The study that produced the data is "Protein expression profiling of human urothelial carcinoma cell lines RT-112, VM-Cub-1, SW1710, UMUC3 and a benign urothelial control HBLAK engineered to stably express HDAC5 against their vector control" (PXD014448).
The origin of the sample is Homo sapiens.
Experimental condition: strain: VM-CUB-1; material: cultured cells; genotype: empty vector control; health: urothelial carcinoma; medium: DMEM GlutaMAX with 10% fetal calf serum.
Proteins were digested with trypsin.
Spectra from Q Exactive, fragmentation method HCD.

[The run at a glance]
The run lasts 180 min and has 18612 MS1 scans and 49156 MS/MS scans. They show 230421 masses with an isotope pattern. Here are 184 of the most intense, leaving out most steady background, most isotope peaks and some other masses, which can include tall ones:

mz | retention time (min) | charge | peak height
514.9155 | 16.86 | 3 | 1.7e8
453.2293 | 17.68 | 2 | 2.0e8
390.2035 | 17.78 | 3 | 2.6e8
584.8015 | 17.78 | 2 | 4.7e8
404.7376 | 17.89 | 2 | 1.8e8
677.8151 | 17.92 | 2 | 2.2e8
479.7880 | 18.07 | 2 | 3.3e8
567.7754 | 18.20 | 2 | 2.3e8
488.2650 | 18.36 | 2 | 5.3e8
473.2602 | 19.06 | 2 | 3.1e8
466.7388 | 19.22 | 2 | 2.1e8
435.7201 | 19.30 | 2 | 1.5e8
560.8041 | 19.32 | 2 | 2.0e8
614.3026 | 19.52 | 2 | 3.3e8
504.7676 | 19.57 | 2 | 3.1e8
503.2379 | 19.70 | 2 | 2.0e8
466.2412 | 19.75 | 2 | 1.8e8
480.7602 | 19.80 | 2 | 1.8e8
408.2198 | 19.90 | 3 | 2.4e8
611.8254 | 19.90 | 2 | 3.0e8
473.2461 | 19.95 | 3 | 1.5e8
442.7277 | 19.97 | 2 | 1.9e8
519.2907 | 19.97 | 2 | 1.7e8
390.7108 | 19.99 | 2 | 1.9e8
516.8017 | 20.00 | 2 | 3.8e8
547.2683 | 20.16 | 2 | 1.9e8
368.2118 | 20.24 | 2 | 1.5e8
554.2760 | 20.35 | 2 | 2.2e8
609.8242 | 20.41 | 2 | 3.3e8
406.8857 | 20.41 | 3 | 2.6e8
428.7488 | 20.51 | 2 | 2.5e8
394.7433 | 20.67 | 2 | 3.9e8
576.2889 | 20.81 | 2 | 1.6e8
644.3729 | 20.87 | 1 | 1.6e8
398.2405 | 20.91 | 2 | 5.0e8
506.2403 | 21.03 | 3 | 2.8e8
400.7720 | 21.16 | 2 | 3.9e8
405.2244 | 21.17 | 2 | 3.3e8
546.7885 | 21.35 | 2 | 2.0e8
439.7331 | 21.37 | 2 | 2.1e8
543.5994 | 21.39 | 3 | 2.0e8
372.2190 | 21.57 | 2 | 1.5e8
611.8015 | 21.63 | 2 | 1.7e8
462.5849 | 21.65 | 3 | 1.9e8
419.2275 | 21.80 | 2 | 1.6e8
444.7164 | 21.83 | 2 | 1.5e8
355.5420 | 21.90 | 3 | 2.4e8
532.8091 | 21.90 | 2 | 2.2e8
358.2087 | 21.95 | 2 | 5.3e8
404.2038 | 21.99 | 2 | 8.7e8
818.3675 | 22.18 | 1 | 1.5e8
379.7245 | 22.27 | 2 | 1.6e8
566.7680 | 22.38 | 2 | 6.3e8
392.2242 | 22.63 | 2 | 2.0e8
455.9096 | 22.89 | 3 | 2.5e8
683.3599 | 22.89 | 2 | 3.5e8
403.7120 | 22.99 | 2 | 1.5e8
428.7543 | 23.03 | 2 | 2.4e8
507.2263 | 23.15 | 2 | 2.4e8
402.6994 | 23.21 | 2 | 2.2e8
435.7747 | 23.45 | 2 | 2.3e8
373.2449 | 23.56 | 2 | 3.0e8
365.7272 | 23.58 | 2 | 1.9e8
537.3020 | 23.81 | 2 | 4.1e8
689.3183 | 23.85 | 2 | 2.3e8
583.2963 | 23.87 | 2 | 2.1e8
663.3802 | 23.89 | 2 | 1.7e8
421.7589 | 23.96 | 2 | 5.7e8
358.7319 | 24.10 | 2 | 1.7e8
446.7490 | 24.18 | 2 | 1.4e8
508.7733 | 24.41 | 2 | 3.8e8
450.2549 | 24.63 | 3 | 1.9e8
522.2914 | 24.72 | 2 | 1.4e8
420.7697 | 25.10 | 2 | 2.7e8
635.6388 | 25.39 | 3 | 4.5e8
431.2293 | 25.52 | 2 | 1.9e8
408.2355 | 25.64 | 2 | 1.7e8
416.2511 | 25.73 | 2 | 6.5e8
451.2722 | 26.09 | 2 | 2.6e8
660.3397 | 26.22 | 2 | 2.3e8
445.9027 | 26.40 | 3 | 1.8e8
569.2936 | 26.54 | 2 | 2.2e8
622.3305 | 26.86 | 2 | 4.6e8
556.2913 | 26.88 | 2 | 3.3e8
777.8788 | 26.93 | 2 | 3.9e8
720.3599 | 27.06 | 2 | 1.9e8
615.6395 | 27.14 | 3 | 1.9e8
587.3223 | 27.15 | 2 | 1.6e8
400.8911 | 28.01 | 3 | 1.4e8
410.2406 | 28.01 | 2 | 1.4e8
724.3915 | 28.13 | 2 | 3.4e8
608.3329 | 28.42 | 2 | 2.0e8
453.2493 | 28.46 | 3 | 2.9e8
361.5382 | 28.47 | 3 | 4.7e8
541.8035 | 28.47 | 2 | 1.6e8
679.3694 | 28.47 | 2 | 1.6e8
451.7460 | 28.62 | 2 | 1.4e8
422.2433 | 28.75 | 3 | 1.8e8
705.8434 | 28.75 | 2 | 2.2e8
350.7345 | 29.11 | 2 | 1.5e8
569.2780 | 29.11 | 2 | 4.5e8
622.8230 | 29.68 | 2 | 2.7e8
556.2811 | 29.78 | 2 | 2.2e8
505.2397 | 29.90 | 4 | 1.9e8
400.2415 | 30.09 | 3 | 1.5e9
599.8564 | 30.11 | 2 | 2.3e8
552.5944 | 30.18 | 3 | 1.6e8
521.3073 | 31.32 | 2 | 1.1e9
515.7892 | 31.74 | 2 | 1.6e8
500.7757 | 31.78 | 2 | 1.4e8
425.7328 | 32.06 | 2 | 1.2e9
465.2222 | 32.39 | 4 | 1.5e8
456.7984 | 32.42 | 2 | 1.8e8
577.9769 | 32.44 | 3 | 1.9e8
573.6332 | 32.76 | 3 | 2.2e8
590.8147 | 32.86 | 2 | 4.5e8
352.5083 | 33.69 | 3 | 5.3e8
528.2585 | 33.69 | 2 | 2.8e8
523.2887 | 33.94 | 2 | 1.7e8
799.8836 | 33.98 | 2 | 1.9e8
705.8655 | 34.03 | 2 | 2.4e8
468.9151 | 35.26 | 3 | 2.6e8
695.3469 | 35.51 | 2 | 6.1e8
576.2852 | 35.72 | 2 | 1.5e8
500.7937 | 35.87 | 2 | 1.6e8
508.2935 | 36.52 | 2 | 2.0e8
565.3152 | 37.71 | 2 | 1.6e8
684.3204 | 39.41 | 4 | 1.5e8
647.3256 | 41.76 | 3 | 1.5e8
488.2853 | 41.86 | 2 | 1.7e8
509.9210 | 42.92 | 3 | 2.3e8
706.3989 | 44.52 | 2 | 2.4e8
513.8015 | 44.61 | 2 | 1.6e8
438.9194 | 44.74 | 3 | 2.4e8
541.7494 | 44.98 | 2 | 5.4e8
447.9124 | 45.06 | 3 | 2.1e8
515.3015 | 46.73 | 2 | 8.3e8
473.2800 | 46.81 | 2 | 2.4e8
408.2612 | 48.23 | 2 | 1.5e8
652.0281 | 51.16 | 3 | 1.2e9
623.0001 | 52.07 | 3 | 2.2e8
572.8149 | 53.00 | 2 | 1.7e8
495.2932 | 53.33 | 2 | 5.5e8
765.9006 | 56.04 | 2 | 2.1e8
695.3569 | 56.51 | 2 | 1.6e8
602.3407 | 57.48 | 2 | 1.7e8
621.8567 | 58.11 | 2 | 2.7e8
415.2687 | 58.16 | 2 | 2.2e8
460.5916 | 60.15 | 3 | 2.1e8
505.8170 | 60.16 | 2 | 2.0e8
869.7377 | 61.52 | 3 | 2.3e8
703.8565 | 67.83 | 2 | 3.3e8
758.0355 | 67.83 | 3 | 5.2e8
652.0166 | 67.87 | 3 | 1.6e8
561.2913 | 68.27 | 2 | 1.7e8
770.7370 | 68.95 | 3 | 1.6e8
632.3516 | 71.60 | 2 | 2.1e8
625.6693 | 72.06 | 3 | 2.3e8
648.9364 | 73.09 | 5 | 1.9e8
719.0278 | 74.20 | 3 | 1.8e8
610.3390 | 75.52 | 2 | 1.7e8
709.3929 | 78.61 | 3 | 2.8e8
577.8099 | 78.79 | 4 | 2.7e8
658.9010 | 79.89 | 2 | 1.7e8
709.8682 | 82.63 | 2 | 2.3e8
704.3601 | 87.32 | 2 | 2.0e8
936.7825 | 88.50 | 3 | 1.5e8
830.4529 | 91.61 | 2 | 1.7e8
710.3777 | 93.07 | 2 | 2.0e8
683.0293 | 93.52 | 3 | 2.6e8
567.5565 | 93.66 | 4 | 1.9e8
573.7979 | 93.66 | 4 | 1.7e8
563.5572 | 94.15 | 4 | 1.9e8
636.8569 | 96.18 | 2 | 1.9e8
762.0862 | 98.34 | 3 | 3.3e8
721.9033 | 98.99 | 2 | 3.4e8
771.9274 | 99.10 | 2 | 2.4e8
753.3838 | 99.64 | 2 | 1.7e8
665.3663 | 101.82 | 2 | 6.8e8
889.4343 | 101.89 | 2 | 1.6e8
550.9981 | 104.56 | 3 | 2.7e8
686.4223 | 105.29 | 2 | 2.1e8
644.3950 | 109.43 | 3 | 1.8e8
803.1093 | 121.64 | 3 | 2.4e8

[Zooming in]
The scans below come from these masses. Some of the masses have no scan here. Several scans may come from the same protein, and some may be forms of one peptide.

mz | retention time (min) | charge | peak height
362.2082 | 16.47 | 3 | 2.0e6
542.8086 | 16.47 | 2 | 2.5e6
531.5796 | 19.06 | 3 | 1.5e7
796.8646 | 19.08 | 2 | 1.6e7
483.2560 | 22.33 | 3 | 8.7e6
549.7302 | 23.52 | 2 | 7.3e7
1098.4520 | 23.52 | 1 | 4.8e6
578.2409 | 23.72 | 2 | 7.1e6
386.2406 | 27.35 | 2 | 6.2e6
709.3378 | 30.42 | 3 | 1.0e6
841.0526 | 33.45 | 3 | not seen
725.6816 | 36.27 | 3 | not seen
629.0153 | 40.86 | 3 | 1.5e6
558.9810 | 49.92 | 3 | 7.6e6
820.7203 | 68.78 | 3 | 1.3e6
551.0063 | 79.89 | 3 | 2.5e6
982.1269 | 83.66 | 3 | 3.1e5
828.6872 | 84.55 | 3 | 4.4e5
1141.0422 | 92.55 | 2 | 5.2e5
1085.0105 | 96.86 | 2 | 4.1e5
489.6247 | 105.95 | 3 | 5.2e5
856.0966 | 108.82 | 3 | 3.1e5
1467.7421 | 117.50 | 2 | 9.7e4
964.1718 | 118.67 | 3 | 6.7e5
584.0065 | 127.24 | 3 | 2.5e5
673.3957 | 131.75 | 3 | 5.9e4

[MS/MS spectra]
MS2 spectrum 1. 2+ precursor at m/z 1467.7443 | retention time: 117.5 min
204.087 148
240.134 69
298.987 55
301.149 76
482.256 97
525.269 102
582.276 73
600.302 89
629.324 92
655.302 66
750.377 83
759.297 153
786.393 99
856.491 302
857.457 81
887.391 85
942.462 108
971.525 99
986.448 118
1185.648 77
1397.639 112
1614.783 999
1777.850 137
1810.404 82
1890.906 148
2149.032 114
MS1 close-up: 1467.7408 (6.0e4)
Shortlist:
  SVNSLDGLASVLYPGC[+57.0215]DTLDKVFTYAK picked at isotope +1 [highly likely]
From: Fatty acid CoA ligase Acsl3 (ACSL3, O95573)
Ions assigned:
482.26,y4
629.32,y5 +F
856.49,y7 +KV
971.53,y8 +D
1185.65,y10 +TL
1614.78,y14
1777.85,y15 +Y
1890.91,y16 +L
301.15,b3 +SVN
786.39,b8
750.38,y13-H2O++
655.30,b7-H2O

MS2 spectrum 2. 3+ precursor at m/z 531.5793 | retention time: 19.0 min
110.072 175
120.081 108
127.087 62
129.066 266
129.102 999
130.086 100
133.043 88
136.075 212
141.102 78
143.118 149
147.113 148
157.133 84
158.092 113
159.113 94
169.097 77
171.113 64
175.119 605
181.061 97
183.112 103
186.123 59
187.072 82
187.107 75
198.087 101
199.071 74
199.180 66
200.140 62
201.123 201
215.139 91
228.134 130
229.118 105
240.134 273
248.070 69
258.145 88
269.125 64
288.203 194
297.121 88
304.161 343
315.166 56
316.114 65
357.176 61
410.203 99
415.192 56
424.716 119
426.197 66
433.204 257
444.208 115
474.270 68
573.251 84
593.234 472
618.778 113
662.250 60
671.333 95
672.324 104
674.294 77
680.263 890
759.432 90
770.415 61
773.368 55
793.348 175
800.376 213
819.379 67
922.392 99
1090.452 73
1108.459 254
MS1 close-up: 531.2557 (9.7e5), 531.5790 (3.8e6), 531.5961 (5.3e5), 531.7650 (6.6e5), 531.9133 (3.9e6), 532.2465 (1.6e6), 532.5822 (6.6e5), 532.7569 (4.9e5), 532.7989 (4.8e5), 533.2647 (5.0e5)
Shortlist:
  GAVEKGEELSC[+57.0215]EER [almost certain]
From: 14-3-3 protein sigma (SFN, P31947)
Ions assigned:
175.12,y1 +R
304.16,y2 +E
433.20,y3 +E
593.23,y4 +C[+57.0215]
297.12,y4++
680.26,y5 +S
793.35,y6 +L
922.39,y7 +E
1108.46,y9 +GE
618.78,y10++ +K
129.07,b2 +GA
228.13,b3 +V
357.18,b4 +E
671.33,b7 +KGE
800.38,b8 +E
158.09,y1-NH3
415.19,y3-H2O
662.25,y5-H2O
1090.45,y9-H2O
674.29,y11-H2O++
200.14,a3
143.12,internal AV-CO
171.11,internal AV
183.11,internal LS-H2O
186.12,internal KG
187.07,internal GE
201.12,internal LS
229.12,internal VE
240.13,internal EK-H2O
248.07,internal SC[+57.0215]
258.15,internal EK
315.17,internal EKG
316.11,internal GEE
444.21,internal EKGE
133.04,immonium C(cam)

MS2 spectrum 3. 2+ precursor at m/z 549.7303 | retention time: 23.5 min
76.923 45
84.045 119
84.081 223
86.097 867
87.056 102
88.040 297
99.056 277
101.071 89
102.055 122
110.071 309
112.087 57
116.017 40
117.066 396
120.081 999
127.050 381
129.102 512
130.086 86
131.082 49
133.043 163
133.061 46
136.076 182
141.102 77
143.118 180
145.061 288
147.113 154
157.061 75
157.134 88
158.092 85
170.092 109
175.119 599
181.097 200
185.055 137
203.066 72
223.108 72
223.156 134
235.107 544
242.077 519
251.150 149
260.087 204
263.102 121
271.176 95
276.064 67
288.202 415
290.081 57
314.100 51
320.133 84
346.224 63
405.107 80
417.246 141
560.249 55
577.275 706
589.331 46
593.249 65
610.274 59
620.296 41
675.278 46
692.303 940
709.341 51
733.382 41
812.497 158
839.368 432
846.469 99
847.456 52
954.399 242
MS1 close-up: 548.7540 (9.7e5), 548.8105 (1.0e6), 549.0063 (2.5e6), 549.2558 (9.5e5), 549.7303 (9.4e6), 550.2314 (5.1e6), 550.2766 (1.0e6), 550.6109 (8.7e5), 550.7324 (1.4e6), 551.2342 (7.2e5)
Shortlist:
  GSDFDC[+57.0215]ELR [almost certain]
From: Heterogeneous nuclear ribonucleoprotein K (HNRNPK, P61978)
Ions assigned:
175.12,y1 +R
288.20,y2 +L
417.25,y3 +E
577.28,y4 +C[+57.0215]
692.30,y5 +D
839.37,y6 +F
954.40,y7 +D
145.06,b2 +GS
260.09,b3 +D
158.09,y1-NH3
271.18,y2-NH3
560.25,y4-NH3
675.28,y5-NH3
127.05,b2-H2O
242.08,b3-H2O
117.07,a2
185.06,internal SD-H2O
203.07,internal SD
235.11,internal DF-CO
263.10,internal DF
276.06,internal DC[+57.0215]
290.08,internal C[+57.0215]E
405.11,internal DC[+57.0215]E
84.05,immonium E-H2O
86.10,immonium L/I
88.04,immonium D
102.06,immonium E
112.09,immonium R-NH3
120.08,immonium F
133.04,immonium C(cam)

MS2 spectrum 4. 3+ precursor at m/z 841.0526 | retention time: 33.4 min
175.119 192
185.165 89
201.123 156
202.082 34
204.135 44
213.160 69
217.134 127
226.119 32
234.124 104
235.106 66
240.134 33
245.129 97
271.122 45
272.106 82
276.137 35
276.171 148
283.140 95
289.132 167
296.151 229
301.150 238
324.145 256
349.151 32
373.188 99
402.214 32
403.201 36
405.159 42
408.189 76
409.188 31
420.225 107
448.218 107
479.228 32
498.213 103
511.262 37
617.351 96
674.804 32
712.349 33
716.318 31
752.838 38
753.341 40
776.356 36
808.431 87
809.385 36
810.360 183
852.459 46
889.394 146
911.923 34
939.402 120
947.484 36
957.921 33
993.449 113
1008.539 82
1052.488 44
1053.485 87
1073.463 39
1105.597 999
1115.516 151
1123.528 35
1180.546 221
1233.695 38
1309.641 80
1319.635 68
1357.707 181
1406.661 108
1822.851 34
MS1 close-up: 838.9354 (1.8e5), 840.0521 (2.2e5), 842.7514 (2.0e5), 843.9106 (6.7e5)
Shortlist:
  LVYC[+57.0215]AHC[+57.0215]LGVPGARPC[+57.0215]PDYC[+57.0215]R [almost certain]
From: Glypican-1 (GPC1, P35052)
Ions assigned:
175.12,y1 +R
498.21,y3 +YC[+57.0215]
674.80,y11++
752.84,y13++ +GV
809.39,y14++ +L
889.39,y15++ +C[+57.0215]
957.92,y16++ +H
993.45,y17++ +A
1073.46,y18++ +C[+57.0215]
213.16,b2 +LV
185.17,a2
753.34,y13++ isotope

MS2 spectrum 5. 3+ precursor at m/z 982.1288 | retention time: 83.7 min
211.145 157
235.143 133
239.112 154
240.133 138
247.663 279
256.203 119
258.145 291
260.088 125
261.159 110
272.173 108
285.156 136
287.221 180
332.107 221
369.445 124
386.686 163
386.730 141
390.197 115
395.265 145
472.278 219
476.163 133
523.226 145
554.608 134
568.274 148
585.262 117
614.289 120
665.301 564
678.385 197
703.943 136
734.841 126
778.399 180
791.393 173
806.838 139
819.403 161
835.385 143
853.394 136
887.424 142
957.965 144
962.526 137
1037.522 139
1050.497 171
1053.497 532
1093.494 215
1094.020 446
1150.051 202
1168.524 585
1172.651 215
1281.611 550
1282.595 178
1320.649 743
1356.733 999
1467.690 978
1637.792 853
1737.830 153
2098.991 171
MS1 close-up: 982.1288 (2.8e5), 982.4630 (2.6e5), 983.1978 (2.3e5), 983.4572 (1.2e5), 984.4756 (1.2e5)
Shortlist:
  VASEDSGLSTC[+57.0215]TVGLWIDAGSRYENEK [highly likely]
From: Mitochondrial-processing peptidase subunit beta (PMPCB, O75439)
Ions assigned:
390.20,y3 +NEK
1053.50,y9
1168.52,y10 +D
1281.61,y11 +I
1467.69,y12 +W
1637.79,y14 +GL
819.40,y14++
2098.99,y18
1150.05,y20++ +LS
258.15,b3 +VAS
240.13,b3-H2O
260.09,internal DSG
332.11,internal SED

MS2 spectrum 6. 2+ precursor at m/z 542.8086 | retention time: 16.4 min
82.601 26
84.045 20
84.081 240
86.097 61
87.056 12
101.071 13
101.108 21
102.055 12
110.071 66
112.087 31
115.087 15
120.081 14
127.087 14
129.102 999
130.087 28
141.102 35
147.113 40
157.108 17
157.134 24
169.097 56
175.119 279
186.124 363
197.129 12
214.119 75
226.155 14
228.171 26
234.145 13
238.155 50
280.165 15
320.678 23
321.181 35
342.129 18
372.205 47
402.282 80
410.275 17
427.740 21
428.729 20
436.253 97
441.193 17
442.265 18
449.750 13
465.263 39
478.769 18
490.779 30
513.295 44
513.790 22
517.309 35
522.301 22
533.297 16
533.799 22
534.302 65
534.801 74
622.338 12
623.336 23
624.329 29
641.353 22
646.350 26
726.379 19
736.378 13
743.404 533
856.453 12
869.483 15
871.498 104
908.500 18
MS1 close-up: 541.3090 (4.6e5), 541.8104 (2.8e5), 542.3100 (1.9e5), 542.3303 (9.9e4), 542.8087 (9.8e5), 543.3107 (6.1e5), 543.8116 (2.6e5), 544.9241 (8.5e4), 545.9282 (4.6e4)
Shortlist:
  NVKPEDVKR [almost certain]
From: Mitochondrial-processing peptidase subunit alpha (PMPCA, Q10713)
Ions assigned:
175.12,y1 +R
402.28,y3 +VK
517.31,y4 +D
646.35,y5 +E
743.40,y6 +P
372.21,y6++
871.50,y7 +K
436.25,y7++
214.12,b2 +NV
157.11,y1-H2O
726.38,y6-NH3
427.74,y7-NH3++
87.06,a1
186.12,a2
533.80,precursor-H2O++
226.16,internal KP
228.17,internal VK
342.13,internal PED
84.05,immonium E-H2O
84.08,immonium K-NH3
101.11,immonium K
102.06,immonium E
112.09,immonium R-NH3

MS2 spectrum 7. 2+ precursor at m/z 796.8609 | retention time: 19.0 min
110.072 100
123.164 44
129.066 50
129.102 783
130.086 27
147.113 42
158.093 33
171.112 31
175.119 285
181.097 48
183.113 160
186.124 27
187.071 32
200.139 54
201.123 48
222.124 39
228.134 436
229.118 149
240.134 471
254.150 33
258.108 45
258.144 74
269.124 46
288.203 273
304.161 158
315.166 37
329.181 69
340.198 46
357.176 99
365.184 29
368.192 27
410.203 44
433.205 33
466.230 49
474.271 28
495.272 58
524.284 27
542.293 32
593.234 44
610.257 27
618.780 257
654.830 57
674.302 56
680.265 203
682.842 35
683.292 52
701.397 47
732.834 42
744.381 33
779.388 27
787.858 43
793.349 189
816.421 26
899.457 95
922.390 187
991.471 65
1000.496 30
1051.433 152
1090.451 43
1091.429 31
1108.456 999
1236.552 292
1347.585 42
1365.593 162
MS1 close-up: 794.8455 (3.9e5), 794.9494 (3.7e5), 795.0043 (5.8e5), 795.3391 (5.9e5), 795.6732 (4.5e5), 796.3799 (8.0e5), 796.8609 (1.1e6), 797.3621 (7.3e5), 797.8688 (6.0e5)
Same neutral mass as scan 2, at another charge and at about the same time. Shared peaks include scan 2's y2, y3, y4, y5, y6, y7, y9 and y10++.
Shortlist:
  GAVEKGEELSC[+57.0215]EER [highly likely]
From: 14-3-3 protein sigma (SFN, P31947)
Ions assigned:
175.12,y1 +R
304.16,y2 +E
433.21,y3 +E
593.23,y4 +C[+57.0215]
680.27,y5 +S
793.35,y6 +L
922.39,y7 +E
1051.43,y8 +E
1108.46,y9 +G
1236.55,y10 +K
618.78,y10++
1365.59,y11 +E
732.83,y12++ +V
129.07,b2 +GA
228.13,b3 +V
357.18,b4 +E
542.29,b6 +KG
1000.50,b10
158.09,y1-NH3
1090.45,y9-H2O
1091.43,y9-NH3
1347.59,y11-H2O
674.30,y11-H2O++
524.28,b6-H2O
200.14,a3
329.18,a4
787.86,precursor-H2O++
171.11,internal AV
183.11,internal LS-H2O
186.12,internal KG
187.07,internal GE
201.12,internal LS
229.12,internal VE
240.13,internal EK-H2O
258.14,internal EK
315.17,internal EKG

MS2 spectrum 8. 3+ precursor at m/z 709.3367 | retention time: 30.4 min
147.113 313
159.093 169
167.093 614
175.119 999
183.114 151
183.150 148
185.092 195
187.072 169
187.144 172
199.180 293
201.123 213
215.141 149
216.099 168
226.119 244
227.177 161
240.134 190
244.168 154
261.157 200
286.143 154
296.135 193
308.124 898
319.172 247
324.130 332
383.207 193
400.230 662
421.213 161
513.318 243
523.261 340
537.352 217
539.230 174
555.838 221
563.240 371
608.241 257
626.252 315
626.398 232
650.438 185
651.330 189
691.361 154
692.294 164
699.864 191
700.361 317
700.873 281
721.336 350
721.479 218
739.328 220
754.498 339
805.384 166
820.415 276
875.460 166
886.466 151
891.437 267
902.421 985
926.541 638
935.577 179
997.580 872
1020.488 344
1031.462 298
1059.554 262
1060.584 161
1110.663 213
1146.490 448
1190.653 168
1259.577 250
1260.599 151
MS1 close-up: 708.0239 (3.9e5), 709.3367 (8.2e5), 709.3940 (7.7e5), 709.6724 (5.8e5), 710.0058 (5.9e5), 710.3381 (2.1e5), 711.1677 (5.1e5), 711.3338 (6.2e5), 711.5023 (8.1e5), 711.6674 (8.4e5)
Shortlist:
  [+57.0215]-HESGASIKIDEPLEGSEDR [about even]
  H[+57.0215]ESGASIKIDEPLEGSEDR [less likely]
Localization is not certain.
From: Heterogeneous nuclear ribonucleoprotein K (HNRNPK, P61978), if the peptide is right
Ions assigned for the first candidate:
175.12,y1 +R
563.24,y5
902.42,y8 +PLE
1031.46,y9 +E
1146.49,y10 +D
1259.58,y11 +I
324.13,b2 +[+57.0215]-HE
626.25,b6
739.33,b7 +I
608.24,b6-H2O
167.09,a1
296.14,a2
216.10,internal SGA

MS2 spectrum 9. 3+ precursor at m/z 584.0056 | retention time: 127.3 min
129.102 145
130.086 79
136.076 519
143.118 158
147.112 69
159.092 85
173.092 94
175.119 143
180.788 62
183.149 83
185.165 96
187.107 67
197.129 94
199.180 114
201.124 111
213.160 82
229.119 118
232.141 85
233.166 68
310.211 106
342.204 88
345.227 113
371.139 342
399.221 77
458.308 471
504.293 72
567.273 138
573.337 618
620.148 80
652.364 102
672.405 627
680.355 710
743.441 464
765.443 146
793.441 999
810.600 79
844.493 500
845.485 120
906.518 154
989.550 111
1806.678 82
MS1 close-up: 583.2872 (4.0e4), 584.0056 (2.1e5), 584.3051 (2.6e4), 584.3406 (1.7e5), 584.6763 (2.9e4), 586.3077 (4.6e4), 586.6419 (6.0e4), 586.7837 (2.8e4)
Shortlist:
  C[+39.9949]RPAVLLLTAVDLLGR [more likely than not]
From: Peroxisomal ATPase PEX6 (PEX6, Q13608), if the peptide is right
Ions assigned:
175.12,y1 +R
232.14,y2 +G
345.23,y3 +L
458.31,y4 +L
573.34,y5 +D
672.41,y6 +V
743.44,y7 +A
844.49,y8 +T
567.27,b5
680.36,b6 +L
793.44,b7 +L
906.52,b8 +L
504.29,b9++ +T
989.55,b9-H2O
652.36,a6
765.44,a7
173.09,internal TA
185.17,internal VL-CO
201.12,internal DL-CO
213.16,internal VL
229.12,internal DL
342.20,internal DLL

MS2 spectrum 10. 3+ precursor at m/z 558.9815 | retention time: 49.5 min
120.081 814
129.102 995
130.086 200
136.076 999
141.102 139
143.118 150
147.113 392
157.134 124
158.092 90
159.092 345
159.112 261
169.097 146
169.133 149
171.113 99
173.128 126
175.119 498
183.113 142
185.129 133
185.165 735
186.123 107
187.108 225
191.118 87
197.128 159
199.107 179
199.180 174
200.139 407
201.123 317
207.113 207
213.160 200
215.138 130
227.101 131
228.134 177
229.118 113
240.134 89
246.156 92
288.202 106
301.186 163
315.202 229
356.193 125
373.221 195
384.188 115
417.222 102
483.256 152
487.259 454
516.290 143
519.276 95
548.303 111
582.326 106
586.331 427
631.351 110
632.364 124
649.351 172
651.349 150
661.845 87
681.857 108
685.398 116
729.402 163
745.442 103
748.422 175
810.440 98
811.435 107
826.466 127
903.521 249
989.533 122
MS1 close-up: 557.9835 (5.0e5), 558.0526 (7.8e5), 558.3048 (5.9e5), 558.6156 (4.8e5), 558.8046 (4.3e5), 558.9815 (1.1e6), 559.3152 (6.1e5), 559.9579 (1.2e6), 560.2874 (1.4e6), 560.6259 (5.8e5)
Shortlist:
  NLLSVAYK[+57.0215]NVVGGQR [less likely]
  [+57.0215]-NLLSVAYKNVVGGQR [less likely]
Localization is not certain.
From: 14-3-3 protein sigma (SFN, P31947), if the peptide is right
Ions assigned for the first candidate:
175.12,y1 +R
417.22,y4 +GGQ
516.29,y5 +V
729.40,y7 +NV
228.13,b2 +NL
158.09,y1-NH3
200.14,a2
136.08,immonium Y

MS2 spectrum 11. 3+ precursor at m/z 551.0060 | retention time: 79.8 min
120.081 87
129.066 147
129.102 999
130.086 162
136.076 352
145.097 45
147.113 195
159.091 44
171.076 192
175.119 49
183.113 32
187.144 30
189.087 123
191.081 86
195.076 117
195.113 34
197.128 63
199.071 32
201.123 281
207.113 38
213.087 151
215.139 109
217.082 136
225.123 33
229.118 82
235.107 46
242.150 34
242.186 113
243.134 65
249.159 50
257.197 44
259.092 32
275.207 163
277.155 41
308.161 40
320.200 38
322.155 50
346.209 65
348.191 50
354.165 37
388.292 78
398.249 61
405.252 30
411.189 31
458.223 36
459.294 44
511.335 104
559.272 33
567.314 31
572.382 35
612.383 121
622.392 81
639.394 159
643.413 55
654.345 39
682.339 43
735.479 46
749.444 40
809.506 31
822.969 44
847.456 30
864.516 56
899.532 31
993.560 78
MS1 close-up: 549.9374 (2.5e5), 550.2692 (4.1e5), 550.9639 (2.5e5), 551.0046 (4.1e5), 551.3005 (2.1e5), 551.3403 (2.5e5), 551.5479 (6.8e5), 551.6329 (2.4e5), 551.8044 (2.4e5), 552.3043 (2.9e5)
Shortlist:
  [+57.0215]-RLAIQLGAQALLGAAK [more likely than not]
From: Pyrroline-5-carboxylate reductase 2 (PYCR2, Q96C36), if the peptide is right
Ions assigned:
147.11,y1 +K
145.10,y3++ +AA
346.21,y4 +G
459.29,y5 +L
572.38,y6 +L
643.41,y7 +A
899.53,y10 +GAQ
398.25,b3 +[+57.0215]-RLA
511.34,b4 +I
639.39,b5 +Q
320.20,b5++
809.51,b7 +LG
405.25,b7++
129.10,y1-H2O
130.09,y1-NH3
201.12,y2-NH3
242.15,internal LGA

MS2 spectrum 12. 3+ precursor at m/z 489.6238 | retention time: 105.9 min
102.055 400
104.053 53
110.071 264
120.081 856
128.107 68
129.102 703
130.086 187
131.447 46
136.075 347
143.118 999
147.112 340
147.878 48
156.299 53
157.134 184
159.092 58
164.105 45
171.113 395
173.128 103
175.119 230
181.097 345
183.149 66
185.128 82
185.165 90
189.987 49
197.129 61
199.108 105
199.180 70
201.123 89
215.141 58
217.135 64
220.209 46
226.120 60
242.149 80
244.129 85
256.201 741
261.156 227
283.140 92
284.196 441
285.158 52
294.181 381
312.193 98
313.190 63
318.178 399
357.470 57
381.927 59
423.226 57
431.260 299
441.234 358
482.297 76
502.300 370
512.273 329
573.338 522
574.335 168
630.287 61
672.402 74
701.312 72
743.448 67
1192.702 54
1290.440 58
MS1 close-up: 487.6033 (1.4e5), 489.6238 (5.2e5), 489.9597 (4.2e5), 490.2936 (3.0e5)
Shortlist:
  [+57.0215]-ILPTLEAVAALGNK [highly likely]
From: Interleukin enhancer-binding factor 2 (ILF2, Q12905)
Ions assigned:
147.11,y1 +K
261.16,y2 +N
318.18,y3 +G
431.26,y4 +L
502.30,y5 +A
573.34,y6 +A
672.40,y7 +V
743.45,y8 +A
171.11,b1 +[+57.0215]-I
284.20,b2 +L
482.30,b4 +PT
129.10,y1-H2O
130.09,y1-NH3
244.13,y2-NH3
143.12,a1
256.20,a2
157.13,internal AL-CO
181.10,internal PT-H2O
185.13,internal AL
197.13,internal TL-H2O
199.11,internal PT
215.14,internal TL
242.15,internal AVA
285.16,internal LGN
294.18,internal LPT-H2O
312.19,internal LPT
313.19,internal AVAA
441.23,internal PTLE
512.27,internal PTLEA
102.06,immonium E

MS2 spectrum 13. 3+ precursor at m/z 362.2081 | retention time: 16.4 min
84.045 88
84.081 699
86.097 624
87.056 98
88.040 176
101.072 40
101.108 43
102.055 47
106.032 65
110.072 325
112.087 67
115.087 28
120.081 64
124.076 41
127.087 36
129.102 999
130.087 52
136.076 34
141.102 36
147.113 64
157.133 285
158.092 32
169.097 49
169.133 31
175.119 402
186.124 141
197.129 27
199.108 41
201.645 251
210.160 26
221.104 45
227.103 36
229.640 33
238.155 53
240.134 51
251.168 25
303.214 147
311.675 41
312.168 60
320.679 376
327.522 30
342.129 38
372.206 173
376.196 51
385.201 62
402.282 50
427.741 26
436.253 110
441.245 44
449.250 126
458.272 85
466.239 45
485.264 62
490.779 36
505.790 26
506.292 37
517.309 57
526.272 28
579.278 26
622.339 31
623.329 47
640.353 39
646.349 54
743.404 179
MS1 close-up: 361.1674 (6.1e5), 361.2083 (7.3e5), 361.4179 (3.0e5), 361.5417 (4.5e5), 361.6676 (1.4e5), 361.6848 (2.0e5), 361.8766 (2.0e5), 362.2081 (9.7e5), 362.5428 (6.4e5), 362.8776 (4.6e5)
Same neutral mass as scan 6, in a different charge state and at about the same time. Shared peaks include scan 6's y1, y3, y4, y5, y6, y6++ and y7++.
Shortlist:
  NVKPEDVKR [almost certain]
From: Mitochondrial-processing peptidase subunit alpha (PMPCA, Q10713)
Ions assigned:
175.12,y1 +R
303.21,y2 +K
402.28,y3 +V
201.65,y3++
517.31,y4 +D
646.35,y5 +E
743.40,y6 +P
372.21,y6++
436.25,y7++ +K
158.09,y1-NH3
427.74,y7-NH3++
87.06,a1
186.12,a2
342.13,internal PED
84.05,immonium E-H2O
84.08,immonium K-NH3
88.04,immonium D
101.11,immonium K
102.06,immonium E
112.09,immonium R-NH3

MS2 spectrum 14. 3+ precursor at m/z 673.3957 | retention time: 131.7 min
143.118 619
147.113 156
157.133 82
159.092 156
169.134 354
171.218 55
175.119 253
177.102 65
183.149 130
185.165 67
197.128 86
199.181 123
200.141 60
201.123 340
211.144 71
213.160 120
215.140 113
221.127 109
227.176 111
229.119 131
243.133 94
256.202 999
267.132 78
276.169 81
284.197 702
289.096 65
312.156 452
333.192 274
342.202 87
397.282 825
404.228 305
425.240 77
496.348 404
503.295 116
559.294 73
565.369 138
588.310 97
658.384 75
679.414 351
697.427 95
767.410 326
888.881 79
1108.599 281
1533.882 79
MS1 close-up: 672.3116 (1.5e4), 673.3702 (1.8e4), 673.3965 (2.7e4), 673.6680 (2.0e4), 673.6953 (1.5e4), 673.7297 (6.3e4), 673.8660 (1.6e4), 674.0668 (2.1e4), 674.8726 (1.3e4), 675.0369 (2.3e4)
Shortlist:
  TPKIVSGKVDILTYVAWK [highly likely]
From: a variant or close relative of L-lactate dehydrogenase A chain (LDHA, P00338)
Ions assigned:
147.11,y1 +K
333.19,y2 +W
404.23,y3 +A
503.30,y4 +V
767.41,y6 +TY
1108.60,y9 +DIL
342.20,b7++
159.09,immonium W

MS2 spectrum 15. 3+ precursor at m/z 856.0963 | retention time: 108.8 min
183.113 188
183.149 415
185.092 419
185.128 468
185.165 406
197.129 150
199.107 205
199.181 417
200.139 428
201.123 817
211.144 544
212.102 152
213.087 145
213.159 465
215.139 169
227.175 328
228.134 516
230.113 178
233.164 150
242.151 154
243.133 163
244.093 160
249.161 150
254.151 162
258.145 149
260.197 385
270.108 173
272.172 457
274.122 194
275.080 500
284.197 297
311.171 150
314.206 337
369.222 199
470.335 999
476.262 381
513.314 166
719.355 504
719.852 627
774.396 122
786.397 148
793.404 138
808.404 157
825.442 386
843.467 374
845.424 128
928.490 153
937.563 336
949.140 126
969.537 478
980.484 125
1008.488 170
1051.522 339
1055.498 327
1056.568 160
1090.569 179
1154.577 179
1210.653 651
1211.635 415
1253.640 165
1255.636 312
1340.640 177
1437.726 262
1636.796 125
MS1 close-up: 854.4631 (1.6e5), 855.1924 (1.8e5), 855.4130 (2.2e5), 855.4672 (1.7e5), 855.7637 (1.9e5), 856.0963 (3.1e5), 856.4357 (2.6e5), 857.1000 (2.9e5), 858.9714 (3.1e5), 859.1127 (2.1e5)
Shortlist: no reliable match

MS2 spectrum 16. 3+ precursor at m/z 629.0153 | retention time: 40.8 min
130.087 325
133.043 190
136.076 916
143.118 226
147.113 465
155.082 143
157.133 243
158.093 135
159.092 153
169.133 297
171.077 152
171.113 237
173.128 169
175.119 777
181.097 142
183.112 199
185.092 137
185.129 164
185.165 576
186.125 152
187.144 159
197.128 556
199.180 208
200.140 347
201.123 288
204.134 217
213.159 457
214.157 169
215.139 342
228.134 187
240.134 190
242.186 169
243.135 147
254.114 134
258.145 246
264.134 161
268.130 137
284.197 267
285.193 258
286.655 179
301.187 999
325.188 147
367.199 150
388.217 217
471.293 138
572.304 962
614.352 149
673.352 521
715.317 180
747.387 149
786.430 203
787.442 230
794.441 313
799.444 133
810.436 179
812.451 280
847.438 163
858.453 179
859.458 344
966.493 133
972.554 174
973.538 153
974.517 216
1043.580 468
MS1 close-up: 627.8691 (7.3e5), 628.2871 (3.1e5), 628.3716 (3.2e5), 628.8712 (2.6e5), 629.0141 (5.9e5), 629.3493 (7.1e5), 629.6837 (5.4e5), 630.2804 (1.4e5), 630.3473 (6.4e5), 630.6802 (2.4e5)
Shortlist:
  [+57.0215]-VKLESPTVSTLTPSSPGK [more likely than not]
  VK[+57.0215]LESPTVSTLTPSSPGK [less likely]
Localization is not certain.
From: Pyrroline-5-carboxylate reductase 2 (PYCR2, Q96C36), if the peptide is right
Ions assigned for the first candidate:
147.11,y1 +K
204.13,y2 +G
301.19,y3 +P
388.22,y4 +S
572.30,y6 +PS
286.66,y6++
673.35,y7 +T
786.43,y8 +L
974.52,y10 +ST
285.19,b2 +[+57.0215]-VK
614.35,b5 +LES
812.45,b7 +PT
130.09,y1-NH3
186.13,y2-H2O
794.44,b7-H2O

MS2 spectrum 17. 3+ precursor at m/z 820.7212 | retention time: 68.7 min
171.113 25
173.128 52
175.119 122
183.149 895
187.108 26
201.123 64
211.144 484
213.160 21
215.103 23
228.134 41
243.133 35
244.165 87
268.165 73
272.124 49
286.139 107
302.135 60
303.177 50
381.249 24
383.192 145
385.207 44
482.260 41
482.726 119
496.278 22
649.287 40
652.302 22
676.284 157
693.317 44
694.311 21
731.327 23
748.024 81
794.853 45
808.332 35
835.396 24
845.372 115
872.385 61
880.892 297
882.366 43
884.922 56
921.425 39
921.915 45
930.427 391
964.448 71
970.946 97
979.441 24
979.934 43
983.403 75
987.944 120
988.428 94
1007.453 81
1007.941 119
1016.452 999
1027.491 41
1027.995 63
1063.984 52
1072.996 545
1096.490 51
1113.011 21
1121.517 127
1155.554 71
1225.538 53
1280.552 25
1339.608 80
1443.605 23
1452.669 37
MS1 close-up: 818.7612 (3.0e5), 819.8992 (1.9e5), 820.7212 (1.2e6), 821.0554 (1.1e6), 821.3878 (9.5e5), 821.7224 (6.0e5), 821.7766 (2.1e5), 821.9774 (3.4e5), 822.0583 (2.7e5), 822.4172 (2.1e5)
Shortlist: no reliable match

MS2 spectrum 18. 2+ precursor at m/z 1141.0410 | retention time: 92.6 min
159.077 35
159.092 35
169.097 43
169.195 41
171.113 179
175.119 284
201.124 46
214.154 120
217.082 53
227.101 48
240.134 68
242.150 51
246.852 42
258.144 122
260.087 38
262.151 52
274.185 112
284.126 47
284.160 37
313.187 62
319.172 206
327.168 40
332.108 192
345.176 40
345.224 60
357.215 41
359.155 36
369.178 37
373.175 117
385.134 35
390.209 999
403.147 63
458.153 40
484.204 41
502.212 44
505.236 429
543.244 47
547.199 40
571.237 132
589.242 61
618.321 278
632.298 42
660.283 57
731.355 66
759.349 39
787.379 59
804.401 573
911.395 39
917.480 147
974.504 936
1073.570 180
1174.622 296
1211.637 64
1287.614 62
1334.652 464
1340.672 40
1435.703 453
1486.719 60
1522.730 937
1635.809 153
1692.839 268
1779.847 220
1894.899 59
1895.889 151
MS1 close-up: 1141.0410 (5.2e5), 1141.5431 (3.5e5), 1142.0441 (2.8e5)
Compared with scan 5, the neutral mass is about 663.30 Da lighter. The peaks in common include that scan's b3. Moved by the same mass: scan 5's y9 to 390.21 (y4 here), y10 to 505.24 (y5 here), y11 to 618.32 (y6 here), y12 to 804.40 (y7 here), y14 to 974.50 (y9 here).
Shortlist:
  VASEDSGLSTC[+57.0215]TVGLWIDAGSR [almost certain]
From: Mitochondrial-processing peptidase subunit beta (PMPCB, O75439)
Ions assigned:
175.12,y1 +R
262.15,y2 +S
319.17,y3 +G
390.21,y4 +A
505.24,y5 +D
618.32,y6 +I
804.40,y7 +W
917.48,y8 +L
974.50,y9 +G
1073.57,y10 +V
1174.62,y11 +T
1334.65,y12 +C[+57.0215]
1435.70,y13 +T
1522.73,y14 +S
1635.81,y15 +L
1692.84,y16 +G
1894.90,y18 +DS
171.11,b2 +VA
258.14,b3 +S
502.21,b5 +ED
589.24,b6 +S
759.35,b8 +GL
787.38,y7-NH3
240.13,b3-H2O
369.18,b4-H2O
484.20,b5-H2O
571.24,b6-H2O
731.36,a8
159.08,internal AS
201.12,internal LS
217.08,internal SE
260.09,internal DSG
332.11,internal SED
345.18,internal SGLS
403.15,internal ASED
159.09,immonium W

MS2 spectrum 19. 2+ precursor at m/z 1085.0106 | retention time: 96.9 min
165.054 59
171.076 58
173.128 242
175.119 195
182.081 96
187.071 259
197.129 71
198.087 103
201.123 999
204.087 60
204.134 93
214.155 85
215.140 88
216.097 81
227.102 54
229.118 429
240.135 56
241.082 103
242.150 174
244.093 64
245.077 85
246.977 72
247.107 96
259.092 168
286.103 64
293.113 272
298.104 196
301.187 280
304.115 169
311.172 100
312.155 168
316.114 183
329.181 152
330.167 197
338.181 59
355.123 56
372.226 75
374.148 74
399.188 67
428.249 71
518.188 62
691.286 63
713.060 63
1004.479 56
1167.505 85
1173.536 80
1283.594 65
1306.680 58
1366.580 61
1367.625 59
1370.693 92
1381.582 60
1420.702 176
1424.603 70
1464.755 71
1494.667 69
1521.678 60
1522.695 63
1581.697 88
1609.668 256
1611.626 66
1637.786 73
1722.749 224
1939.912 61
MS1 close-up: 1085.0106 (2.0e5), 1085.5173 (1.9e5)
Shortlist:
  DITSDSENSNFRNEIQSLV picked at isotope +1 [highly likely]
From: Tumor necrosis factor receptor superfamily member 6 (FAS, P25445)
Ions assigned:
1306.68,y11
1420.70,y12 +N
1939.91,y17
229.12,b2 +DI
330.17,b3 +T
1366.58,b12
1609.67,b14 +NE
1722.75,b15 +I
428.25,y4-H2O
312.16,b3-H2O
399.19,b4-H2O
201.12,a2
286.10,internal TSD-H2O
304.12,internal TSD
311.17,internal IQS-H2O
329.18,internal IQS

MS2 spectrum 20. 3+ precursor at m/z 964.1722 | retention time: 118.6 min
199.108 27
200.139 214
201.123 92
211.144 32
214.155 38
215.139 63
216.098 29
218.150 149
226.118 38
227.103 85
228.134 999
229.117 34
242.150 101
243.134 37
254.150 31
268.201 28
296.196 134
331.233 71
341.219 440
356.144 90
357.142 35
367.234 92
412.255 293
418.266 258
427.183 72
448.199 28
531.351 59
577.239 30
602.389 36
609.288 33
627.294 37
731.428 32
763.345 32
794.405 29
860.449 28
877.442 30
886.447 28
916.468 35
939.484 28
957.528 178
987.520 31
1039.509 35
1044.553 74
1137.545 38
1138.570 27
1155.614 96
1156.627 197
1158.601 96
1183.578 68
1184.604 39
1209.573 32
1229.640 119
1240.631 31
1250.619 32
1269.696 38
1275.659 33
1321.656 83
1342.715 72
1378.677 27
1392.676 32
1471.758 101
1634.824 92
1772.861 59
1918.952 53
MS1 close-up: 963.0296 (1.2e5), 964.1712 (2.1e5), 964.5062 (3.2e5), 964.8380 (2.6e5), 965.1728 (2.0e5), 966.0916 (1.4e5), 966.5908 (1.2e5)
Shortlist:
  [+57.0215]-LGLALNFSVFHYEIANSPEEAISLAK [more likely than not]
From: 14-3-3 protein sigma (SFN, P31947), if the peptide is right
Ions assigned:
218.15,y2 +AK
331.23,y3 +L
418.27,y4 +S
531.35,y5 +I
602.39,y6 +A
731.43,y7 +E
957.53,y9 +PE
1044.55,y10 +S
1158.60,y11 +N
1229.64,y12 +A
1342.72,y13 +I
1471.76,y14 +E
1634.82,y15 +Y
886.45,y16++ +H
1918.95,y17 +F
1183.58,y21++
1275.66,y23++ +AL
228.13,b2 +[+57.0215]-LG
341.22,b3 +L
412.26,b4 +A
201.12,y2-NH3
877.44,y16-H2O++
200.14,a2
199.11,internal PE-CO
215.14,internal EI-CO
227.10,internal PE
242.15,internal GLA
243.13,internal EI
356.14,internal PEE
427.18,internal PEEA
448.20,internal FHY
577.24,internal FHYE
627.29,internal PEEAIS

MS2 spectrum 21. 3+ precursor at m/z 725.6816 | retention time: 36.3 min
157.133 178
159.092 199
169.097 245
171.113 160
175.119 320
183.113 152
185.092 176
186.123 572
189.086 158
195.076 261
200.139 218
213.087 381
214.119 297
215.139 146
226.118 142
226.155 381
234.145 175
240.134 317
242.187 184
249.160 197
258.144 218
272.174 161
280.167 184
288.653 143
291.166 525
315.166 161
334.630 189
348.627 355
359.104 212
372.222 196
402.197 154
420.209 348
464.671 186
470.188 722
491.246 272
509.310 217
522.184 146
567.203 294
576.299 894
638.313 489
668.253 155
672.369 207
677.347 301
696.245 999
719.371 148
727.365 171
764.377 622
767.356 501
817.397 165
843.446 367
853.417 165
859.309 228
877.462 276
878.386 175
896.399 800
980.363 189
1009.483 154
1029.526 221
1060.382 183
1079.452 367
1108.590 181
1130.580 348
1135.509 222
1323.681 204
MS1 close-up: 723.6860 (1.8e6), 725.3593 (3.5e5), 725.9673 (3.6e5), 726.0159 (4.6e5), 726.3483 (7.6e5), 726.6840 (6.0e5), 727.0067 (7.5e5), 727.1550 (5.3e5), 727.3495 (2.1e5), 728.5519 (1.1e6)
Shortlist:
  DTC[+57.0215]YSPKPSVYLSTPSSASK [highly likely]
From: CD2-associated protein (CD2AP, Q9Y5K6)
Ions assigned:
234.15,y2 +SK
576.30,y6
288.65,y6++
677.35,y7 +T
764.38,y8 +S
877.46,y9 +L
1323.68,y13
1135.51,b10
359.10,b3-H2O
189.09,a2

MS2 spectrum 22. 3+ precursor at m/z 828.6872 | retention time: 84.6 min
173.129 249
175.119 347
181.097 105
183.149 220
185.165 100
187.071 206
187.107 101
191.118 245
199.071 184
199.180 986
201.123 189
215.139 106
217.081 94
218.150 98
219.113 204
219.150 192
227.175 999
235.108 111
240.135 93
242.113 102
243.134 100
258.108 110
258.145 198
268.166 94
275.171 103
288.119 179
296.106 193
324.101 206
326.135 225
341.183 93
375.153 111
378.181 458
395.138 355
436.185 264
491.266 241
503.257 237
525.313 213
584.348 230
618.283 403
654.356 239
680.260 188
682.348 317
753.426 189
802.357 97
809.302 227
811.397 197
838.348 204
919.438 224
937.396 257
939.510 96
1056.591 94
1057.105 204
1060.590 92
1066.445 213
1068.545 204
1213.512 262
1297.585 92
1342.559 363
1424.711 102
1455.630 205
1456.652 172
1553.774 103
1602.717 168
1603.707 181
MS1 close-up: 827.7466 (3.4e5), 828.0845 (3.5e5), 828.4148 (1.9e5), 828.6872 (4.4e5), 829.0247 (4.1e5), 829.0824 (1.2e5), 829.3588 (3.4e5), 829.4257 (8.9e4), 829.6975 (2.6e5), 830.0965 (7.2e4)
Shortlist:
  TGESLC[+57.0215]YAFIEFEKEEDC[+57.0215]EK [highly likely]
From: Peptidyl-prolyl cis-trans isomerase-like 4 (PPIL4, Q8WUA2)
Ions assigned:
436.19,y3 +C[+57.0215]EK
680.26,y5 +ED
809.30,y6 +E
937.40,y7 +K
1066.45,y8 +E
1213.51,y9 +F
1342.56,y10 +E
1455.63,y11 +I
1602.72,y12 +F
288.12,b3 +TGE
375.15,b4 +S
258.15,y2-H2O
1603.71,y12 isotope

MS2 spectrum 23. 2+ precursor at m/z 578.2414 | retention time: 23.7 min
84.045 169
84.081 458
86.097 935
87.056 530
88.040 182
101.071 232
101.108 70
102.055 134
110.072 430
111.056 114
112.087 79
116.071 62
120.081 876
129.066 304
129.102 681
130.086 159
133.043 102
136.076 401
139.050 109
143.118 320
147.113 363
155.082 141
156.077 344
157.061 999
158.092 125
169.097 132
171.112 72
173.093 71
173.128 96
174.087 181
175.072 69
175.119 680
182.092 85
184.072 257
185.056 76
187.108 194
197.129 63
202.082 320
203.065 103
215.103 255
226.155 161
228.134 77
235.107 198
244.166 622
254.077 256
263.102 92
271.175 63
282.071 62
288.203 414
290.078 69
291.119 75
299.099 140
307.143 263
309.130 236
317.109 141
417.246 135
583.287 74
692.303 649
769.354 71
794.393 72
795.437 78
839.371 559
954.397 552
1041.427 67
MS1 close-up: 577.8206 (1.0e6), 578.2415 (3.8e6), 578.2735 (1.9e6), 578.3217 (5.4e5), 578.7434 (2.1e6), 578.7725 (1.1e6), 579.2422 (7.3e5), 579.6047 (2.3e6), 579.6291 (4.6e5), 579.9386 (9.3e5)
Relative to scan 3, the neutral mass is about 57.02 Da heavier. Recurring here: that scan's y1, y2, y3, y5, y6 and y7. Shifted by that mass: scan 3's b2 to 202.08, b3 to 317.11.
Shortlist:
  [+57.0215]-GSDFDC[+57.0215]ELR [highly likely]
From: Heterogeneous nuclear ribonucleoprotein K (HNRNPK, P61978)
Ions assigned:
175.12,y1 +R
288.20,y2 +L
417.25,y3 +E
692.30,y5 +DC[+57.0215]
839.37,y6 +F
954.40,y7 +D
1041.43,y8 +S
202.08,b2 +[+57.0215]-GS
317.11,b3 +D
158.09,y1-NH3
271.18,y2-NH3
184.07,b2-H2O
299.10,b3-H2O
87.06,a1
174.09,a2
175.07,internal SD-CO
185.06,internal SD-H2O
203.07,internal SD
235.11,internal DF-CO
263.10,internal DF
290.08,internal C[+57.0215]E
84.05,immonium E-H2O
86.10,immonium L/I
88.04,immonium D
102.06,immonium E
112.09,immonium R-NH3
120.08,immonium F
133.04,immonium C(cam)

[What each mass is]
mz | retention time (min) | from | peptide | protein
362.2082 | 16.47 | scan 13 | NVKPEDVKR | PMPCA
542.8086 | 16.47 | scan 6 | NVKPEDVKR | PMPCA
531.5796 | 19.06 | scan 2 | GAVEKGEELSC[+57.0215]EER | SFN
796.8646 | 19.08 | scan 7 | GAVEKGEELSC[+57.0215]EER | SFN
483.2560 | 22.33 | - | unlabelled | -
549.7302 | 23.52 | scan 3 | GSDFDC[+57.0215]ELR | HNRNPK
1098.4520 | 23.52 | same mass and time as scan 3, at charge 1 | GSDFDC[+57.0215]ELR | HNRNPK
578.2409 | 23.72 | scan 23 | [+57.0215]-GSDFDC[+57.0215]ELR | HNRNPK
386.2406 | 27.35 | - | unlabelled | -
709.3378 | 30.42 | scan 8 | [+57.0215]-HESGASIKIDEPLEGSEDR (only a guess) | HNRNPK, if the peptide is right
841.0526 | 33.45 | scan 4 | LVYC[+57.0215]AHC[+57.0215]LGVPGARPC[+57.0215]PDYC[+57.0215]R | GPC1
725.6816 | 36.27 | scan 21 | DTC[+57.0215]YSPKPSVYLSTPSSASK | CD2AP
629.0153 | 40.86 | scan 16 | [+57.0215]-VKLESPTVSTLTPSSPGK (uncertain) | PYCR2, if the peptide is right
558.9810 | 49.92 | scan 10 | NLLSVAYK[+57.0215]NVVGGQR (only a guess) | SFN, if the peptide is right
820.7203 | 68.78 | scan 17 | unlabelled | -
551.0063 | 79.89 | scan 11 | [+57.0215]-RLAIQLGAQALLGAAK (uncertain) | PYCR2, if the peptide is right
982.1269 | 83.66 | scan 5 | VASEDSGLSTC[+57.0215]TVGLWIDAGSRYENEK | PMPCB
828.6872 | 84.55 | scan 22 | TGESLC[+57.0215]YAFIEFEKEEDC[+57.0215]EK | PPIL4
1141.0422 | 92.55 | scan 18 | VASEDSGLSTC[+57.0215]TVGLWIDAGSR | PMPCB
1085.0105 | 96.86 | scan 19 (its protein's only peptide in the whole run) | DITSDSENSNFRNEIQSLV picked at isotope +1 | FAS (rests on one peptide)
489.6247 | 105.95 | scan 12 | [+57.0215]-ILPTLEAVAALGNK | ILF2
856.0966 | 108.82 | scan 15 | unlabelled | -
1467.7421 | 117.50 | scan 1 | SVNSLDGLASVLYPGC[+57.0215]DTLDKVFTYAK picked at isotope +1 | ACSL3
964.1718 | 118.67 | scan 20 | [+57.0215]-LGLALNFSVFHYEIANSPEEAISLAK (uncertain) | SFN, if the peptide is right
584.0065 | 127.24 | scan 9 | C[+39.9949]RPAVLLLTAVDLLGR (uncertain) | PEX6, if the peptide is right
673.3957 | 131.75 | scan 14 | TPKIVSGKVDILTYVAWK | a variant or close relative of LDHA

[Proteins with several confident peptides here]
- Scans 5 and 18: 2 peptides of Mitochondrial-processing peptidase subunit beta (PMPCB, O75439). These scans cover residues 69-95 of its 489 residues.